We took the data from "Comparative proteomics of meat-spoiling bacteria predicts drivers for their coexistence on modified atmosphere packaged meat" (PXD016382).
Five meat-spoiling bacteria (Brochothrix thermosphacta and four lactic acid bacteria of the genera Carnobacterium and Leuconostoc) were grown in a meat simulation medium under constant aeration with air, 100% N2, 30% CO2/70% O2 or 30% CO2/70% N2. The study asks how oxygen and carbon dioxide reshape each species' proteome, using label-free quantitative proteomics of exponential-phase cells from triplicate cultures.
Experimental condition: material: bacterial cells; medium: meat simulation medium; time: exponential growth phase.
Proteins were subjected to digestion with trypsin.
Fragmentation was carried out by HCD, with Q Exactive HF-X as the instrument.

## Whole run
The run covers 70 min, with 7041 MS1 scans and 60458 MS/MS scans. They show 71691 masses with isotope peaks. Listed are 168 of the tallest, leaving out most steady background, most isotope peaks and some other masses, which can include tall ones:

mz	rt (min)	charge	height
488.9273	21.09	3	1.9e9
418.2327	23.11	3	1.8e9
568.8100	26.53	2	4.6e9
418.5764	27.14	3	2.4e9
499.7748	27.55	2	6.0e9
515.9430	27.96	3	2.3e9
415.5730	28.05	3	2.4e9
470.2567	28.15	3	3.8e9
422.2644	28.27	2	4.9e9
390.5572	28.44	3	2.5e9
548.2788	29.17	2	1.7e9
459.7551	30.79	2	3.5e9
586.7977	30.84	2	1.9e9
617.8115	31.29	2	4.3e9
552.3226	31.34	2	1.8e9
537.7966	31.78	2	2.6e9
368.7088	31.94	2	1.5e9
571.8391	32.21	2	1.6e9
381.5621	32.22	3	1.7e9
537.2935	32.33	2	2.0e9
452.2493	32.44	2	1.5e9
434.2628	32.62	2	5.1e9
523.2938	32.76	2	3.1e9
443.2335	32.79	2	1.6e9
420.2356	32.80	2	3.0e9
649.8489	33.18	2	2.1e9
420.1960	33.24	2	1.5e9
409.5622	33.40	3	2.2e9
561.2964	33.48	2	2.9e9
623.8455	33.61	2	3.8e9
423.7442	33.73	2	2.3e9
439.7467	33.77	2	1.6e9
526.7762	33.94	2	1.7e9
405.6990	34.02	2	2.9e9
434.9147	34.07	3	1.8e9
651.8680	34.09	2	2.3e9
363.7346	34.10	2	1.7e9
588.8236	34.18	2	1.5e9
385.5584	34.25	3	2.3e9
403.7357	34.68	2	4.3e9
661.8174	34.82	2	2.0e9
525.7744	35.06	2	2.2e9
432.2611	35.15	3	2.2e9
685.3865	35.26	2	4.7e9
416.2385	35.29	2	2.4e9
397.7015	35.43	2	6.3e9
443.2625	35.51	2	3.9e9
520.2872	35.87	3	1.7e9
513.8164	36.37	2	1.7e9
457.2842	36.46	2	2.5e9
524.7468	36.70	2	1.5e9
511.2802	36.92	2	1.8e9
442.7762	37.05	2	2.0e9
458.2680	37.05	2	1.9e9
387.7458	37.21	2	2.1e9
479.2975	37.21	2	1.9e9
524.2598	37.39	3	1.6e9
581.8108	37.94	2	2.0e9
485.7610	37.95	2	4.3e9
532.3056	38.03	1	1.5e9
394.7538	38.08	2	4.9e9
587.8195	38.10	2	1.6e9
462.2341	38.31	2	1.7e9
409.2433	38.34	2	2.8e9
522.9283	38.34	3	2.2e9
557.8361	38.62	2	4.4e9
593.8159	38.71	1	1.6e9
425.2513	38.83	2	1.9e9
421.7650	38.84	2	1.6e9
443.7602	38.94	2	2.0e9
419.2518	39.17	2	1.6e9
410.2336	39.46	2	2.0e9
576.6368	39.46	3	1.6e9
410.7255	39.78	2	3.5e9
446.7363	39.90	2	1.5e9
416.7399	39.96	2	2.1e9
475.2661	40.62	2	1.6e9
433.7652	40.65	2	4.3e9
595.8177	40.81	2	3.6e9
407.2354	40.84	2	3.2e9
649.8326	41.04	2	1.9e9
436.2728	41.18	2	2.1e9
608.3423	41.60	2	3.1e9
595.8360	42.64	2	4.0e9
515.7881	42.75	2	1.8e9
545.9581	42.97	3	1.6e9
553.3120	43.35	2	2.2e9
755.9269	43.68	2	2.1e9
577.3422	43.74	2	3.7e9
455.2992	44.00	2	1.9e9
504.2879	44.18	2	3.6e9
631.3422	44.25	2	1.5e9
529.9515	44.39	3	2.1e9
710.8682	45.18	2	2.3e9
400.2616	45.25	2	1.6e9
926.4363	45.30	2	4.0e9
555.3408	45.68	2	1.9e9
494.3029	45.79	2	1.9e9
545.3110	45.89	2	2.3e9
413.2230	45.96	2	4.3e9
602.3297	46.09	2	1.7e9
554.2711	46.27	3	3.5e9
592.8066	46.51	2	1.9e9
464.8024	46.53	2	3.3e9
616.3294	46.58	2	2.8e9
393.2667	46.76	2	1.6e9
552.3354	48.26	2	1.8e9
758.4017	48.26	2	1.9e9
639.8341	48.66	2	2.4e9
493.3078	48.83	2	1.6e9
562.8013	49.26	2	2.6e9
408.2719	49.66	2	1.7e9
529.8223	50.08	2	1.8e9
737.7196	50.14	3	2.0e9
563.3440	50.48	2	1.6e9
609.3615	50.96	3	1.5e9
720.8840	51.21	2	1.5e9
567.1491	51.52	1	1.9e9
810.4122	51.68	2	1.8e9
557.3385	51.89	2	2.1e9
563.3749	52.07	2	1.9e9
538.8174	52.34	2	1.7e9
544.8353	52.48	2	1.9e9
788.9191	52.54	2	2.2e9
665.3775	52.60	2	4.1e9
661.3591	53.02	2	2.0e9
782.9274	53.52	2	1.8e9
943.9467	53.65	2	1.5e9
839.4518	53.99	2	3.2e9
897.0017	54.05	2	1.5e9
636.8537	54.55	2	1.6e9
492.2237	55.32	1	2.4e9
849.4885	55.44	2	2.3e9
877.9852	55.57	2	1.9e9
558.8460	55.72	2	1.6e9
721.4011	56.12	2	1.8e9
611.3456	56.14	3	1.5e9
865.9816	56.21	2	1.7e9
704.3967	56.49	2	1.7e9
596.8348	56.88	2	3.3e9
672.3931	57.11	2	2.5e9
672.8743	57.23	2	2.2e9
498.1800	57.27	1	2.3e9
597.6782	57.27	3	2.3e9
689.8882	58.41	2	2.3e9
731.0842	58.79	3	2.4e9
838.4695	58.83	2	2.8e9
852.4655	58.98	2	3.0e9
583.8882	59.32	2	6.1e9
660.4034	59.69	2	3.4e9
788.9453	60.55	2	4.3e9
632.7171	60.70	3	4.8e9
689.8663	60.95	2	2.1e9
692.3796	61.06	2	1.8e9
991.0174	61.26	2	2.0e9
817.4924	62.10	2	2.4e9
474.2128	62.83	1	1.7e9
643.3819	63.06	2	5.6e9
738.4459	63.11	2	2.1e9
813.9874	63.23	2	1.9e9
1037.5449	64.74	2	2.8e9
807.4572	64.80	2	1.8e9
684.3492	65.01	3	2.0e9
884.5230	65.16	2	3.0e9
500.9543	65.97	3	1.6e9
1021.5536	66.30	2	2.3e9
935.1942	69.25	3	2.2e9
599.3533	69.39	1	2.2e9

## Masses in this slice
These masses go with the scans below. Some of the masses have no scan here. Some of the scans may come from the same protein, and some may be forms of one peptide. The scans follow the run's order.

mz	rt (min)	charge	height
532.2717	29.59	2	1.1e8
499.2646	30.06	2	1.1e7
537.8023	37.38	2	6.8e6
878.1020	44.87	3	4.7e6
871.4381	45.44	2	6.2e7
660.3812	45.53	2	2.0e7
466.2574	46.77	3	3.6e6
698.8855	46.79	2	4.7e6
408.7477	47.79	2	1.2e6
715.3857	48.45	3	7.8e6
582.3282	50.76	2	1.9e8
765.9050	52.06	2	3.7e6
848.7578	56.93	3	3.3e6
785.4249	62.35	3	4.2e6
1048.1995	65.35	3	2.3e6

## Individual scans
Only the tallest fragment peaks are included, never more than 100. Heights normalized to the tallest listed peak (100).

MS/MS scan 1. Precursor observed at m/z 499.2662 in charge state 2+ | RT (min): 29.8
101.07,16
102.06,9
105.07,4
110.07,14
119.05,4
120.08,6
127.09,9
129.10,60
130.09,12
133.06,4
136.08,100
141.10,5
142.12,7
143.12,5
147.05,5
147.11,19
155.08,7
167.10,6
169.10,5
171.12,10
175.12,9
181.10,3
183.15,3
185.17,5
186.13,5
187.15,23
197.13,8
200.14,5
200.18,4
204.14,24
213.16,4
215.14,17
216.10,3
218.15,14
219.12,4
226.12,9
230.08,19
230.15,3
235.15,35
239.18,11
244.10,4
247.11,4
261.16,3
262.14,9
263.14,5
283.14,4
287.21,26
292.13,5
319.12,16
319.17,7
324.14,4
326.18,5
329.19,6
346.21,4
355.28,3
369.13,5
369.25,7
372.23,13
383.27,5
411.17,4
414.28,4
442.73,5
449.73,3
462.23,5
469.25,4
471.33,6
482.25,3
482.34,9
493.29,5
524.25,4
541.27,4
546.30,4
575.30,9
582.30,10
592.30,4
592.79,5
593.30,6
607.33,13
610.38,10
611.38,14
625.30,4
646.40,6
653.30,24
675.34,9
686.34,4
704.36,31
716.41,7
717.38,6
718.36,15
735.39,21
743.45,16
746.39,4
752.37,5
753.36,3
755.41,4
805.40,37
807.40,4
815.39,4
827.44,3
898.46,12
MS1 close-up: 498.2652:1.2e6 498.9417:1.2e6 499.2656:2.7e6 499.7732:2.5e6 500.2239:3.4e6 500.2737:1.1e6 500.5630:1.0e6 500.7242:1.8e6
Ions assigned:
- 147.11: y1 +K
- 218.15: y2 +A
- 346.21: y3 +Q
- 493.29: y4 +F
- 607.33: y5 +N
- 735.39: y6 +Q
- 898.46: y7 +Y
- 449.73: y7++
- 263.14: b2 +VY
- 129.10: y1-H2O
- 130.09: y1-NH3
- 200.14: y2-H2O
- 329.19: y3-NH3
- 718.36: y6-NH3
- 235.15: a2
- 101.07: Imm-Q
- 120.08: Imm-F
- 136.08: Imm-Y
Sequence: VYQNFQAK
Conf.: 98%

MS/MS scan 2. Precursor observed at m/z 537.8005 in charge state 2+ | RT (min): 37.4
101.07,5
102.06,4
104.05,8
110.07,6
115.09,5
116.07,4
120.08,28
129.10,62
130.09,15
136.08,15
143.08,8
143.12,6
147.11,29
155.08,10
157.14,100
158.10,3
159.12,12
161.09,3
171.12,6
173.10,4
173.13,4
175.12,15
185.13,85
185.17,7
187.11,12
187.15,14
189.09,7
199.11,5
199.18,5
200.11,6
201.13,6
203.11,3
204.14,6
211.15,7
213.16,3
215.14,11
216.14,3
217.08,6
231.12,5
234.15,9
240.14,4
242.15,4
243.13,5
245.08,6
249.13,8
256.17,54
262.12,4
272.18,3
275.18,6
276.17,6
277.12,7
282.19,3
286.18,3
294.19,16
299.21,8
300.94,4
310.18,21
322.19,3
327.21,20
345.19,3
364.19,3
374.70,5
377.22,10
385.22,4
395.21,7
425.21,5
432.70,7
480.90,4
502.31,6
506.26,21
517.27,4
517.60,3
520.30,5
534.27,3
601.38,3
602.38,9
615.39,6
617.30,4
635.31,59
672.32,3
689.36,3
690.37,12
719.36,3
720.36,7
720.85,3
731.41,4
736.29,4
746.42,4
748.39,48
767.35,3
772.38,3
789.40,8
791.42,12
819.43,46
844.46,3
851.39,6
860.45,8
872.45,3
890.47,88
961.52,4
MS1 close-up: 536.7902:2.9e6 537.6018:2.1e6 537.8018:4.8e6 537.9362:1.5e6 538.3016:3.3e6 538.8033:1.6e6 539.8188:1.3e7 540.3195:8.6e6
Ions assigned:
- 175.12: y1 +R
- 377.22: y3 +TT
- 506.26: y4 +E
- 635.31: y5 +E
- 748.39: y6 +I
- 374.70: y6++
- 819.43: y7 +A
- 890.47: y8 +A
- 185.13: b2 +AL
- 256.17: b3 +A
- 327.21: b4 +A
- 158.10: y1-NH3
- 617.30: y5-H2O
- 157.14: a2
- 299.21: a4
- 115.09: AA-CO internal
- 143.08: AA internal
- 203.11: TT internal
- 102.06: Imm-E
Sequence: ALAAIEETTR
Conf.: 99%

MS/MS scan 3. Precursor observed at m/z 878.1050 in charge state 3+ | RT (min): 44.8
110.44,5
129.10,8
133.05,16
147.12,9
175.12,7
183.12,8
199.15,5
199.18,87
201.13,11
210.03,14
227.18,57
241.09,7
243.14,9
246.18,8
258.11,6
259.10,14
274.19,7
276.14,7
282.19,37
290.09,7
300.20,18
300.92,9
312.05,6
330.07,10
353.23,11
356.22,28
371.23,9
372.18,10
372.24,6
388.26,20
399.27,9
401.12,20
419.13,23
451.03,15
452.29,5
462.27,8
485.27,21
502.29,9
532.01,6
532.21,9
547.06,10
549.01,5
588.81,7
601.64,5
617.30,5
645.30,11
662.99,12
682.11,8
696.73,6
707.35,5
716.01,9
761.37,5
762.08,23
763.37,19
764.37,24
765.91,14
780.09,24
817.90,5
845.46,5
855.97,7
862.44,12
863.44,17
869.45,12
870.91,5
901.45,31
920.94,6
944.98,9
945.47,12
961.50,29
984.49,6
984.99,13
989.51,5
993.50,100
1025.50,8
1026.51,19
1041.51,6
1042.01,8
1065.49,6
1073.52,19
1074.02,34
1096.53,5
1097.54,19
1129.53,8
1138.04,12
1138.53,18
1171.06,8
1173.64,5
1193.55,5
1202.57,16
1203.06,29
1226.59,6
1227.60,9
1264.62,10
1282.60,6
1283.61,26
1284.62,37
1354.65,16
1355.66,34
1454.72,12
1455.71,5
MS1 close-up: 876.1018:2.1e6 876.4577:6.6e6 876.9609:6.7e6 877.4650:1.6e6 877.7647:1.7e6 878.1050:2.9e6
Ions assigned:
- 147.12: y1 +K
- 246.18: y2 +V
- 388.26: y4 +AA
- 707.35: y7 +M(ox)GD
- 588.81: y11++
- 901.45: y17++
- 993.50: y19++ +PS
- 1073.52: y20++ +C(cam)
- 1138.04: y21++ +E
- 1202.57: y22++ +E
- 227.18: b2 +LI
- 356.22: b3 +E
- 485.27: b4 +E
- 645.30: b5 +C(cam)
- 129.10: y1-H2O
- 300.20: y3-NH3
- 869.45: y17-CH4SO++
- 961.50: y19-CH4SO++
- 984.49: y19-H2O++
- 984.99: y19-NH3++
- 1041.51: y20-CH4SO++
- 1129.53: y21-NH3++
- 1193.55: y22-H2O++
- 199.18: a2
- 617.30: a5
- 258.11: DAA internal
- 282.19: PAL internal
- 372.18: IEE internal
- 401.12: EEC(cam)-H2O internal
- 419.13: EEC(cam) internal
- 532.21: IEEC(cam) internal
- 133.05: Imm-C(cam)
- 1042.01: y20-CH4SO++ M+1
- 1074.02: y20++ M+1
Sequence: LIEEC(cam)PSPALNDDLRAEM(ox)GDAAVK picked at isotope +2
Conf.: 90%

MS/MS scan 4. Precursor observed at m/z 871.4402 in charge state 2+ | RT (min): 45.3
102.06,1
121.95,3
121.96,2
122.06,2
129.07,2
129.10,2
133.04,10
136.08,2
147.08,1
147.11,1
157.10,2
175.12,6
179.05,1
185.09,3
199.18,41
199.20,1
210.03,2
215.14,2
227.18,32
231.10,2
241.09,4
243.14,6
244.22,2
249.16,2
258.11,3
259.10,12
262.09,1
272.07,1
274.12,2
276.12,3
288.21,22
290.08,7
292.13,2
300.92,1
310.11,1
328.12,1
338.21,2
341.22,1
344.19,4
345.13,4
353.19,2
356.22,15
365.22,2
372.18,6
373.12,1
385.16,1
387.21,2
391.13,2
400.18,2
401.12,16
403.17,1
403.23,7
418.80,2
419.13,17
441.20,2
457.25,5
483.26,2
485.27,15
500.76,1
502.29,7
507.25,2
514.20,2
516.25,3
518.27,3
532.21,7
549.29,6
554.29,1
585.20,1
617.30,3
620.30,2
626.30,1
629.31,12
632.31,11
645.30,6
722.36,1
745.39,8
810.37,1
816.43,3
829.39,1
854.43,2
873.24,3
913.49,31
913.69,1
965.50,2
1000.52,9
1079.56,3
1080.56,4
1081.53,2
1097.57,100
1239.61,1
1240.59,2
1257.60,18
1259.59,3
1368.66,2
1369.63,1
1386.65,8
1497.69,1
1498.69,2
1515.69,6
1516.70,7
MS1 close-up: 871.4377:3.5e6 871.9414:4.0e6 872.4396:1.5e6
Ions assigned:
- 175.12: y1 +R
- 288.21: y2 +L
- 403.23: y3 +D
- 518.27: y4 +D
- 632.31: y5 +N
- 745.39: y6 +L
- 816.43: y7 +A
- 913.49: y8 +P
- 457.25: y8++
- 1000.52: y9 +S
- 500.76: y9++
- 1097.57: y10 +P
- 549.29: y10++
- 1257.60: y11 +C(cam)
- 629.31: y11++
- 1386.65: y12 +E
- 1515.69: y13 +E
- 227.18: b2 +LI
- 356.22: b3 +E
- 485.27: b4 +E
- 645.30: b5 +C(cam)
- 829.39: b7 +PS
- 1079.56: y10-H2O
- 620.30: y11-H2O++
- 1369.63: y12-NH3
- 1497.69: y13-H2O
- 338.21: b3-H2O
- 199.18: a2
- 617.30: a5
- 157.10: PS-CO internal
- 185.09: PS internal
- 215.14: IE-CO internal
- 231.10: EE-CO internal
- 241.09: EE-H2O internal
- 243.14: IE internal
- 259.10: EE internal
- 262.09: EC(cam)-CO internal
- 272.07: EC(cam)-H2O internal
- 290.08: EC(cam) internal
- 345.13: C(cam)PS internal
- 353.19: PSPA internal
- 372.18: IEE internal
- 401.12: EEC(cam)-H2O internal
- 419.13: EEC(cam) internal
- 532.21: IEEC(cam) internal
- 102.06: Imm-E
- 133.04: Imm-C(cam)
- 1080.56: y10-H2O M+1
- 1498.69: y13-H2O M+1
- 1516.70: y13 M+1
Sequence: LIEEC(cam)PSPALNDDLR
Conf.: 99%

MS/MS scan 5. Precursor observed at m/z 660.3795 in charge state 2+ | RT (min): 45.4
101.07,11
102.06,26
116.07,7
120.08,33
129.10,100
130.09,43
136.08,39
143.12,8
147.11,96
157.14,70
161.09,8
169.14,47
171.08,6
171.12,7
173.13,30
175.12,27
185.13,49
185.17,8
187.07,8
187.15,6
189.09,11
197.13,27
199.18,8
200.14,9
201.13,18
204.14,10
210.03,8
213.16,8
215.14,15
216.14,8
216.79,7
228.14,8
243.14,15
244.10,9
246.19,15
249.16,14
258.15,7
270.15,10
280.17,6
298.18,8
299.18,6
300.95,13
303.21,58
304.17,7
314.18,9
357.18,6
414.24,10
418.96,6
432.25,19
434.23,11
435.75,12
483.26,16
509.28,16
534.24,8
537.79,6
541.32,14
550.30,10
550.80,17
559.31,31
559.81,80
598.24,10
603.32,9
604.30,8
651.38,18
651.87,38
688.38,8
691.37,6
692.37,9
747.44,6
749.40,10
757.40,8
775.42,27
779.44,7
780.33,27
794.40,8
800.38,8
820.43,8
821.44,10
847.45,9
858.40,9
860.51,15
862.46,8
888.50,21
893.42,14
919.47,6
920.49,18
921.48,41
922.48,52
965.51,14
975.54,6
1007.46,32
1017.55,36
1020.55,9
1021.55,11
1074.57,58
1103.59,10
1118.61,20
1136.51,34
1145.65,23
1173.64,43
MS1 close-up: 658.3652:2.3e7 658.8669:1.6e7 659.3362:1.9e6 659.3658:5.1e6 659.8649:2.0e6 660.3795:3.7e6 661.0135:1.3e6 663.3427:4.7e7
Ions assigned:
- 147.11: y1 +K
- 246.19: y2 +V
- 303.21: y3 +G
- 432.25: y4 +E
- 779.44: y7 +FSI
- 541.32: b5
- 688.38: b6 +F
- 775.42: b7 +S
- 888.50: b8 +I
- 1017.55: b9 +E
- 509.28: b9++
- 1074.57: b10 +G
- 537.79: b10++
- 1173.64: b11 +V
- 129.10: y1-H2O
- 130.09: y1-NH3
- 414.24: y4-H2O
- 757.40: b7-H2O
- 435.75: b8-H2O++
- 860.51: a8
- 1145.65: a11
- 651.38: parent-H2O++
- 651.87: parent-NH3++
- 314.18: LAE internal
- 102.06: Imm-E
- 120.08: Imm-F
Sequence: RALAEFSIEGVK
Conf.: 99%

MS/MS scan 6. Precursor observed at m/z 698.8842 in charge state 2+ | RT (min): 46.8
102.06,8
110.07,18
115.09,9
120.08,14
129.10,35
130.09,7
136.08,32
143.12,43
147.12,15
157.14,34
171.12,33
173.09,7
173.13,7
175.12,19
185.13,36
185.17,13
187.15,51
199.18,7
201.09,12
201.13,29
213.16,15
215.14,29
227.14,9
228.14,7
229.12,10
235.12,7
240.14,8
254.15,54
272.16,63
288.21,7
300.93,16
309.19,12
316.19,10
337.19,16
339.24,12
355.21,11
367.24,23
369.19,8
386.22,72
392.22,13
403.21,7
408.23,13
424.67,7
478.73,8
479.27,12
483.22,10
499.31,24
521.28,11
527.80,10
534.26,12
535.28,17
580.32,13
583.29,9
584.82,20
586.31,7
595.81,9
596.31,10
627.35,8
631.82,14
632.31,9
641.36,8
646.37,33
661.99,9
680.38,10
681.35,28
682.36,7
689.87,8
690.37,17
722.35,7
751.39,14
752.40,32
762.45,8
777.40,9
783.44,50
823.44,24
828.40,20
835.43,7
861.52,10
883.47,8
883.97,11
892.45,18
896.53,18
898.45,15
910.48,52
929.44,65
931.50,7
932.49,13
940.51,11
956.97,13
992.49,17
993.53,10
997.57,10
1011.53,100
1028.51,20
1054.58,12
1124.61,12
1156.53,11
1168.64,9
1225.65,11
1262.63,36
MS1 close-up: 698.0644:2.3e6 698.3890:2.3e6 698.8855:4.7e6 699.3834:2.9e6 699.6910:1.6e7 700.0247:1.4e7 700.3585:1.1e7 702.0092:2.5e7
Ions assigned:
- 175.12: y1 +R
- 386.22: y3 +PN
- 499.31: y4 +I
- 646.37: y5 +F
- 783.44: y6 +H
- 392.22: y6++
- 896.53: y7 +I
- 997.57: y8 +T
- 1054.58: y9 +G
- 527.80: y9++
- 1168.64: y10 +N
- 584.82: y10++
- 641.36: y11++ +L
- 229.12: b2 +DL
- 751.39: b7
- 898.45: b8 +F
- 1011.53: b9 +I
- 369.19: y3-NH3
- 483.22: b5-H2O
- 596.31: b6-H2O
- 993.53: b9-H2O
- 201.13: a2
- 689.87: parent-H2O++
- 690.37: parent-NH3++
- 254.15: GTI-H2O internal
- 272.16: GTI internal
- 110.07: Imm-H
- 120.08: Imm-F
Sequence: DLNGTIHFIPNR
Conf.: 99%

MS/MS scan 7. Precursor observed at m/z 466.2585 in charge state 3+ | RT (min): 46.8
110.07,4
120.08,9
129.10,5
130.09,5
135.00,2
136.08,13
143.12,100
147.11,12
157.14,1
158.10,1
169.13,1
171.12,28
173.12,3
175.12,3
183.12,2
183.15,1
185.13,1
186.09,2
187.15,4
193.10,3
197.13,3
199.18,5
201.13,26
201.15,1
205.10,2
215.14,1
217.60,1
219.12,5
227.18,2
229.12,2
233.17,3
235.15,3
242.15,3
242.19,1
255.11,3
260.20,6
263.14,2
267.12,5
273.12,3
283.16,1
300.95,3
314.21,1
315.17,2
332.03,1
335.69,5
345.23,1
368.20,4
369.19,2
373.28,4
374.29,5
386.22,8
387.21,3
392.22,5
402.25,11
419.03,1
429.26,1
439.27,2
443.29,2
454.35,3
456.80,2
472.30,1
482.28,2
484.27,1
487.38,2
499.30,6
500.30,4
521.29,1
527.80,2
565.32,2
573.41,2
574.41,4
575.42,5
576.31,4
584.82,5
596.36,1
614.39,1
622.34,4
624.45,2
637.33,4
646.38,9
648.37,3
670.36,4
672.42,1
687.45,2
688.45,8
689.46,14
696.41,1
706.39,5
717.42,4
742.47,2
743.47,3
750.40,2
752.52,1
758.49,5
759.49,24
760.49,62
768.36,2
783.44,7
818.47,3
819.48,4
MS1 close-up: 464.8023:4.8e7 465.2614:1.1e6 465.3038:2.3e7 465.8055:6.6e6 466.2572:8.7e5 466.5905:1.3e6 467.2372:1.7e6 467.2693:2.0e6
Same neutral mass as scan 6, in a different charge state and at about the same time. Shared peaks include that scan's y1, y3, y4, y5, y6, y6++, y9++ and y10++.
Ions assigned:
- 175.12: y1 +R
- 386.22: y3 +PN
- 499.30: y4 +I
- 646.38: y5 +F
- 783.44: y6 +H
- 392.22: y6++
- 527.80: y9++ +GTI
- 584.82: y10++ +N
- 229.12: b2 +DL
- 158.10: y1-NH3
- 369.19: y3-NH3
- 482.28: y4-NH3
- 576.31: y10-NH3++
- 201.13: a2
- 315.17: a3
- 110.07: Imm-H
- 120.08: Imm-F
Sequence: DLNGTIHFIPNR
Conf.: 99%

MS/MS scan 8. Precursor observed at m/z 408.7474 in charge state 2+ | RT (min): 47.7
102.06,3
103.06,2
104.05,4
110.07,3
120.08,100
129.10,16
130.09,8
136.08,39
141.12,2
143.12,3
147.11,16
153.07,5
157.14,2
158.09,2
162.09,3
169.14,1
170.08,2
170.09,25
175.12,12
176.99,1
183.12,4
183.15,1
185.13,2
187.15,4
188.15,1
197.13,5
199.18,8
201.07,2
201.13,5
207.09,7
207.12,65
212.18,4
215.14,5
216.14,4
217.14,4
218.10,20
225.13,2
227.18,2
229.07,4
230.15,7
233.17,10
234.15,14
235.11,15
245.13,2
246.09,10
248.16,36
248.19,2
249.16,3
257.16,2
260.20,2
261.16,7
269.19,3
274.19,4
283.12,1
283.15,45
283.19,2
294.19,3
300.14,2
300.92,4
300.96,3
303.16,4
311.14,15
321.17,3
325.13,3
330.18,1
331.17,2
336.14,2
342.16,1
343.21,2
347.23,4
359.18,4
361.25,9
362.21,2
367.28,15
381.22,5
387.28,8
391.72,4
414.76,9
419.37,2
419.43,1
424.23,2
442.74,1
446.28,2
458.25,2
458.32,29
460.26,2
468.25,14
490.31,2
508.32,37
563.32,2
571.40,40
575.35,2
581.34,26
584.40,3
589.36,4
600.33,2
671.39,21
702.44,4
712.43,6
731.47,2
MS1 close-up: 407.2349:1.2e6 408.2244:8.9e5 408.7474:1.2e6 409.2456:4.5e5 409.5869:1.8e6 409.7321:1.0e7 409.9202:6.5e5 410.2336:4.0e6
Ions assigned:
- 175.12: y1 +R
- 274.19: y2 +V
- 387.28: y3 +L
- 458.32: y4 +A
- 571.40: y5 +L
- 702.44: y6 +M
- 246.09: b2 +NM
- 359.18: b3 +L
- 158.09: y1-NH3
- 257.16: y2-NH3
- 343.21: y6-NH3++
- 229.07: b2-NH3
- 342.16: b3-NH3
- 218.10: a2
- 104.05: Imm-M
Sequence: NMLALVR
Conf.: 99%

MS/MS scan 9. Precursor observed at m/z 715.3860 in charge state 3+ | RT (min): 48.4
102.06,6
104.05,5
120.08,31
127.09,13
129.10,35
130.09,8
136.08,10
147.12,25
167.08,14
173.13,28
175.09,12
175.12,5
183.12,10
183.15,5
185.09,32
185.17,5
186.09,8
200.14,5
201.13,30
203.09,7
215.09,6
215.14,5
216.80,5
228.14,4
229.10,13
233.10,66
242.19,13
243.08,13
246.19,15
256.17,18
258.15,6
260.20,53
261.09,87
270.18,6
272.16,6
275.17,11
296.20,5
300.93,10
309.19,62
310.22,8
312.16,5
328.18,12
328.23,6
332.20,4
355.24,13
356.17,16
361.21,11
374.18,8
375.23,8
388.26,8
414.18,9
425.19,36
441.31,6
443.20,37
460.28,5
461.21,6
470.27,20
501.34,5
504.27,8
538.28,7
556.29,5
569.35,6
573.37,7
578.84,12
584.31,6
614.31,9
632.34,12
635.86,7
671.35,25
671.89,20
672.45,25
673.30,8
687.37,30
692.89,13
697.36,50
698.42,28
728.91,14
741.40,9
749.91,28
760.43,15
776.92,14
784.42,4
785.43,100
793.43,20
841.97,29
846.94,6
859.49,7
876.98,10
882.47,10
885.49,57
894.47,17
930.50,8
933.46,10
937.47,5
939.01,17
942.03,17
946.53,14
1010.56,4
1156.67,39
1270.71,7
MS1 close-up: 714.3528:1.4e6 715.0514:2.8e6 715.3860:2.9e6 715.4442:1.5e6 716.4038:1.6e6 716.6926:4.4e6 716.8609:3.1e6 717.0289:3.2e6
Ions assigned:
- 147.12: y1 +K
- 260.20: y2 +L
- 375.23: y3 +D
- 504.27: y4 +E
- 632.34: y5 +Q
- 760.43: y6 +K
- 946.53: y8 +SV
- 1156.67: y10 +PL
- 578.84: y10++
- 1270.71: y11 +N
- 635.86: y11++
- 692.89: y12++ +N
- 749.91: y13++ +N
- 785.43: y14++ +A
- 841.97: y15++ +I
- 885.49: y16++ +S
- 942.03: y17++ +I
- 261.09: b2 +EM
- 374.18: b3 +I
- 461.21: b4 +S
- 129.10: y1-H2O
- 130.09: y1-NH3
- 242.19: y2-H2O
- 741.40: y13-NH3++
- 776.92: y14-NH3++
- 876.98: y16-NH3++
- 243.08: b2-H2O
- 356.17: b3-H2O
- 443.20: b4-H2O
- 556.29: b5-H2O
- 933.46: b17-H2O++
- 102.06: a1
- 233.10: a2
- 173.13: IS-CO internal
- 183.12: IS-H2O internal
- 186.09: AN internal
- 201.13: IS internal
- 229.10: NN internal
- 272.16: SIA internal
- 414.18: ANNN internal
- 104.05: Imm-M
Sequence: EMISIANNNPLSVKQEDLK picked at isotope +1
Conf.: 99%

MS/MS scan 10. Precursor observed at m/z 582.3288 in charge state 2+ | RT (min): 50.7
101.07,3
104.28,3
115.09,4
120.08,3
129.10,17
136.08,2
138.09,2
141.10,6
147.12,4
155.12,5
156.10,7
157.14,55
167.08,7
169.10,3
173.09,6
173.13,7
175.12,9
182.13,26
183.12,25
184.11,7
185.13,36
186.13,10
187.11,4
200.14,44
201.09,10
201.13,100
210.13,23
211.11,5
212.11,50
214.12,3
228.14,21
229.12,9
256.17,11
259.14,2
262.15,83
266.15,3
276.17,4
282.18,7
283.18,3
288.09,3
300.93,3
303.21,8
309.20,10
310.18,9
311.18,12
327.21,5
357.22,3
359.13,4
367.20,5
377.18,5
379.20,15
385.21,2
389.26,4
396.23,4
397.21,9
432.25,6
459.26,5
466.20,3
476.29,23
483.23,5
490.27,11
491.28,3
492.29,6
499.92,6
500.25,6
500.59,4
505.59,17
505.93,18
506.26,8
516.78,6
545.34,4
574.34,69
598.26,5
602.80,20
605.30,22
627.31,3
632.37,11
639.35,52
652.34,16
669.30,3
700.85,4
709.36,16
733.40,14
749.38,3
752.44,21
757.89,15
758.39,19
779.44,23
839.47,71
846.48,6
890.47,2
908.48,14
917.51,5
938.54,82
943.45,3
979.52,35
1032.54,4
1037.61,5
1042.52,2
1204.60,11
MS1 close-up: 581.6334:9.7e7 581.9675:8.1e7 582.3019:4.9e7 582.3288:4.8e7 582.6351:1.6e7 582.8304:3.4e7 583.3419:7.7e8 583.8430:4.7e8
Relative to scan 5, the neutral mass is about 156.10 Da lighter. Recurring here: that scan's y1, y3, y4 and y7. Shifted by that mass: scan 5's b5 to 385.21 (b4 here).
Ions assigned:
- 147.12: y1 +K
- 303.21: y3 +GV
- 432.25: y4 +E
- 545.34: y5 +I
- 632.37: y6 +S
- 779.44: y7 +F
- 908.48: y8 +E
- 979.52: y9 +A
- 490.27: y9++
- 185.13: b2 +AL
- 256.17: b3 +A
- 385.21: b4 +E
- 129.10: y1-H2O
- 890.47: y8-H2O
- 367.20: b4-H2O
- 157.14: a2
- 357.22: a4
- 120.08: Imm-F
Sequence: ALAEFSIEGVK
Conf.: 98%

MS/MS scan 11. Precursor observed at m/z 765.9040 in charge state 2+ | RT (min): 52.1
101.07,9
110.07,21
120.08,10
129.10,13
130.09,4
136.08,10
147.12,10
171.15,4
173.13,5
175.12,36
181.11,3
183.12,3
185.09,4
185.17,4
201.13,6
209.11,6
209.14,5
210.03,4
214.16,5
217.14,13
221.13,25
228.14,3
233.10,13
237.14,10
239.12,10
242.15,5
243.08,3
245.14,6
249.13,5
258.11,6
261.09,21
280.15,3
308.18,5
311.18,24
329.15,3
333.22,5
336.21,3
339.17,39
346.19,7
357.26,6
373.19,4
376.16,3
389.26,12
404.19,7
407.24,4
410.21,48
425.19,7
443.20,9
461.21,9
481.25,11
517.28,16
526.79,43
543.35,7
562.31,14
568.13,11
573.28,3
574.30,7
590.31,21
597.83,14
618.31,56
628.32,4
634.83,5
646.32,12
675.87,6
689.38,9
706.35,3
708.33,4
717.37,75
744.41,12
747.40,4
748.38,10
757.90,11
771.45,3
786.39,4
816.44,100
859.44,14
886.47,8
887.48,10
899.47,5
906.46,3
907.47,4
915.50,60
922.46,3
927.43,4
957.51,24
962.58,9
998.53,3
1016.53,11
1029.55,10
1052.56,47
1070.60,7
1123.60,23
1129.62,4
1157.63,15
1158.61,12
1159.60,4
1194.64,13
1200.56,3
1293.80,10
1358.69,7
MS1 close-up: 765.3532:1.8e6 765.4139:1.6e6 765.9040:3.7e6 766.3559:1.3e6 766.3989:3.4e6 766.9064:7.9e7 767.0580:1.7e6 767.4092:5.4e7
Ions assigned:
- 147.12: y1 +K
- 333.22: y3 +SV
- 543.35: y5 +PL
- 771.45: y7 +NN
- 886.47: y8 +N(deam)
- 957.51: y9 +A
- 1070.60: y10 +I
- 1157.63: y11 +S
- 261.09: b2 +EM
- 461.21: b4 +IS
- 574.30: b5 +I
- 129.10: y1-H2O
- 130.09: y1-NH3
- 243.08: b2-H2O
- 443.20: b4-H2O
- 233.10: a2
- 346.19: a3
Sequence: EMISIAN(deam)NNPLSVK
Conf.: 85%
Not ruled out: EMISIANN(deam)NPLSVK (5%)

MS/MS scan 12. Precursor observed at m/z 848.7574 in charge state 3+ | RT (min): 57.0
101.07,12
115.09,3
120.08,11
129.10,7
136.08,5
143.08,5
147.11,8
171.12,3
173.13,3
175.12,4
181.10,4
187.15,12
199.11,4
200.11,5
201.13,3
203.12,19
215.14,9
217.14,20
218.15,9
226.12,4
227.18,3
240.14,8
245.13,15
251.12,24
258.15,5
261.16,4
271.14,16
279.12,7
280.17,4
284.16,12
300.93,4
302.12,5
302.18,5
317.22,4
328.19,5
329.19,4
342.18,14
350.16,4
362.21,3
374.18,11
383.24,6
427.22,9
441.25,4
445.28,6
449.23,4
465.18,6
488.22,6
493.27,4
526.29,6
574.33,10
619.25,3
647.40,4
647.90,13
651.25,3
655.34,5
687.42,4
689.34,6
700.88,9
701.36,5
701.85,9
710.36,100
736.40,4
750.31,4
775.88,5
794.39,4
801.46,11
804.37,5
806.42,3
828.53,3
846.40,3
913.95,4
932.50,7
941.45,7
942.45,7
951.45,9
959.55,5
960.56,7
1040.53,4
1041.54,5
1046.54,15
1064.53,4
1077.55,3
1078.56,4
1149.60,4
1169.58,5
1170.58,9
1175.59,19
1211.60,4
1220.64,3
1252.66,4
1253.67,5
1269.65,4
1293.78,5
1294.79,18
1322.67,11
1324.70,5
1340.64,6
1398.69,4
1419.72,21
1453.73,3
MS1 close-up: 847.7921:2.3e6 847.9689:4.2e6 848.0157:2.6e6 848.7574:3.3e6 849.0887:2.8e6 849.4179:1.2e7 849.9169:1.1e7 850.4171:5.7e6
Ions assigned:
- 147.11: y1 +K
- 261.16: y2 +N
- 689.34: y5 +YHQ
- 804.37: y6 +D
- 951.45: y7 +F
- 1064.53: y8 +I
- 1211.60: y9 +F
- 1340.64: y10 +E
- 1453.73: y11 +I
- 913.95: y16++
- 143.08: b2 +AA
- 271.14: b3 +Q
- 342.18: b4 +A
- 441.25: b5 +V
- 129.10: y1-H2O
- 115.09: a2
- 101.07: Imm-Q
- 120.08: Imm-F
- 136.08: Imm-Y
Sequence: AAQAVNYSGAGTIEFIFDYHQNK
Conf.: 90%
Another precursor seems to contribute: FMPFENMNIEQVAK (2+), giving y2 218.15, b2 279.12, y3 317.22, y4 445.28, y5 574.33, y6 687.42, y7 801.46, y8 932.50, y9 1046.54, y10 1175.59, y11 1322.67, y12 1419.72

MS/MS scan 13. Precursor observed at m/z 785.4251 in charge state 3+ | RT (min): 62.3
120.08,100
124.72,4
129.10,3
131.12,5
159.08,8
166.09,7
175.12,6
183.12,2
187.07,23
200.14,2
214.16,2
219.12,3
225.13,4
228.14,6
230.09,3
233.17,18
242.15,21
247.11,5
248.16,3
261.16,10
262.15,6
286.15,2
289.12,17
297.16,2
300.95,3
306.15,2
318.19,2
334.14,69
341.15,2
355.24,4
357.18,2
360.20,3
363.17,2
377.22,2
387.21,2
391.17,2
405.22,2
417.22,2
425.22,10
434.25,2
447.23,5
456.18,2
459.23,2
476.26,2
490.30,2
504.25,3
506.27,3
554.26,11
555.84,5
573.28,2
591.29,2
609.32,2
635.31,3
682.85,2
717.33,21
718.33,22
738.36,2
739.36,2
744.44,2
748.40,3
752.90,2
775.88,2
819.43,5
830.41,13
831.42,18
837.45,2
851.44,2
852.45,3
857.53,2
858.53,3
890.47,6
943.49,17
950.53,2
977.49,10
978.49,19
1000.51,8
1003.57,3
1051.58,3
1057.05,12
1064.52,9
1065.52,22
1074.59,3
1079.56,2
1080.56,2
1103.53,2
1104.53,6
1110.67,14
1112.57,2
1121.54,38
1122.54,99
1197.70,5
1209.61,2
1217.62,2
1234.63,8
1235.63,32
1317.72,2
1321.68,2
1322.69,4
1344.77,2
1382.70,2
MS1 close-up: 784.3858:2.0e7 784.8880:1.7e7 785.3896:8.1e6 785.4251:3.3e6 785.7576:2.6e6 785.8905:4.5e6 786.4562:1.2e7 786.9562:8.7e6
Compared with scan 2, the neutral mass is about 1279.67 Da heavier. Recurring here: that scan's y1, y3, y4, y5, y6, y7 and y8.
Ions assigned:
- 175.12: y1 +R
- 377.22: y3 +TT
- 506.27: y4 +E
- 635.31: y5 +E
- 748.40: y6 +I
- 819.43: y7 +A
- 890.47: y8 +A
- 1003.57: y9 +L
- 1074.59: y10 +A
- 1317.72: y12 +DK
- 943.49: y17++
- 1000.51: y18++ +N
- 1057.05: y19++ +I
- 242.15: b2 +IQ
- 355.24: b3 +I
- 360.20: y3-NH3
- 1112.57: y20-NH3++
- 225.13: b2-NH3
- 214.16: a2
Sequence: IQINPNEDIDKALAAIEETTR
Conf.: 90%
Another precursor seems to contribute: DAFLGSFLYEYSR (2+), giving b2 187.07, y2 262.15, b3 334.14, y3 425.22, b4 447.23, b5 504.25, y4 554.26, b6 591.29, y5 717.33, b7 738.36, y6 830.41, b8 851.44, y7 977.49, y8 1064.52, y9 1121.54, y10 1234.63

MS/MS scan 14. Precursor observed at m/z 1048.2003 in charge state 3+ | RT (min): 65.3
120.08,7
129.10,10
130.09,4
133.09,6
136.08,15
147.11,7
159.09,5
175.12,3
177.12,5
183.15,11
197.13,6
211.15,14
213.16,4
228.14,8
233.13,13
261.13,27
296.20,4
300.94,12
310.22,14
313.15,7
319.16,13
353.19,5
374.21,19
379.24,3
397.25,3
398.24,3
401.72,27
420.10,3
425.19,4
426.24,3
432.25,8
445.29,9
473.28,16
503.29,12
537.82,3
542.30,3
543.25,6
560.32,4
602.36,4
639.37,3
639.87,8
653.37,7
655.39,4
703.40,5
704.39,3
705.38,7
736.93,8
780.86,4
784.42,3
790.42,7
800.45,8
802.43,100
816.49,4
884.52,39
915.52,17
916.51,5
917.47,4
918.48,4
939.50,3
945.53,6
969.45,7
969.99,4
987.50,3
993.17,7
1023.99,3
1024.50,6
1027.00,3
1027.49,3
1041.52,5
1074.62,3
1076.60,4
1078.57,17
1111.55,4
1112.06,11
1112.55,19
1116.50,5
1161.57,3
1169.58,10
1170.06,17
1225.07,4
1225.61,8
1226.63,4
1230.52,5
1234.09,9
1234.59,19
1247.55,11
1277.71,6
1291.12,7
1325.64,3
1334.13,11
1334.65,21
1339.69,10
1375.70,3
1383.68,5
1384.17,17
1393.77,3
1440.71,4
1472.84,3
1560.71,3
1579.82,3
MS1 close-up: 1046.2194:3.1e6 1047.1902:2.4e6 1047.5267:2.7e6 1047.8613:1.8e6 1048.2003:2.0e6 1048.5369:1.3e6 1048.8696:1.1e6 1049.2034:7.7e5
Ions assigned:
- 175.12: y1 +R
- 705.38: y7
- 353.19: y7++
- 802.43: y8 +P
- 401.72: y8++
- 915.52: y9 +L
- 1078.57: y10 +Y
- 1339.69: y12 +NF
- 939.50: y18++
- 228.14: b2 +IN
- 543.25: b5 +AED
- 969.45: b9
- 1116.50: b10 +F
- 1291.12: y24-NH3++
- 1041.52: parent-H2O+++
- 313.15: PTN internal
- 374.21: YLP internal
- 398.24: GLIN internal
- 425.19: NFY internal
- 426.24: PSAGL internal
- 120.08: Imm-F
- 136.08: Imm-Y
Sequence: INAEDPTNNFM(ox)PSAGLINFYLPPGGYGVR picked at isotope +2
Conf.: 75%
Not ruled out: INAEDPTNNFMP(ox)SAGLINFYLPPGGYGVR picked at isotope +2 (10%)

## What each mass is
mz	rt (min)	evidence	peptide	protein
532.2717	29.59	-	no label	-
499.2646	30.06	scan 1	VYQNFQAK	mscT
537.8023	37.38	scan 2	ALAAIEETTR	mscT
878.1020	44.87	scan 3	LIEEC(cam)PSPALNDDLRAEM(ox)GDAAVK picked at isotope +2	accC
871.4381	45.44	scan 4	LIEEC(cam)PSPALNDDLR	accC
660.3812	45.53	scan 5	RALAEFSIEGVK	accC
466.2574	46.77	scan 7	DLNGTIHFIPNR	mscT
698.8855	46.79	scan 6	DLNGTIHFIPNR	mscT
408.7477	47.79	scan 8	NMLALVR	mscT
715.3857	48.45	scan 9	EMISIANNNPLSVKQEDLK picked at isotope +1	accC
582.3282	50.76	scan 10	ALAEFSIEGVK	accC
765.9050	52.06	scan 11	EMISIAN(deam)NNPLSVK (site uncertain)	accC
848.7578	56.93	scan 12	AAQAVNYSGAGTIEFIFDYHQNK	accC
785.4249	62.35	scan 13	IQINPNEDIDKALAAIEETTR	mscT
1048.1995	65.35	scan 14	INAEDPTNNFM(ox)PSAGLINFYLPPGGYGVR picked at isotope +2 (site uncertain)	accC

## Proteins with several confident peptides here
- Scans 1, 2, 6, 7, 8 and 13: 5 peptides of Mechanosensitive ion channel family protein (mscT, A0A291BZ52). These scans cover residues 170-181, 193-220 and 270-277 of its 292 residues.
- Scans 3, 4, 5, 9, 10, 11, 12 and 14: 8 peptides of Biotin carboxylase (accC, A0A1D2KVA8). These scans cover residues 238-284, 312-330, 340-368 and 406-417 of its 452 residues.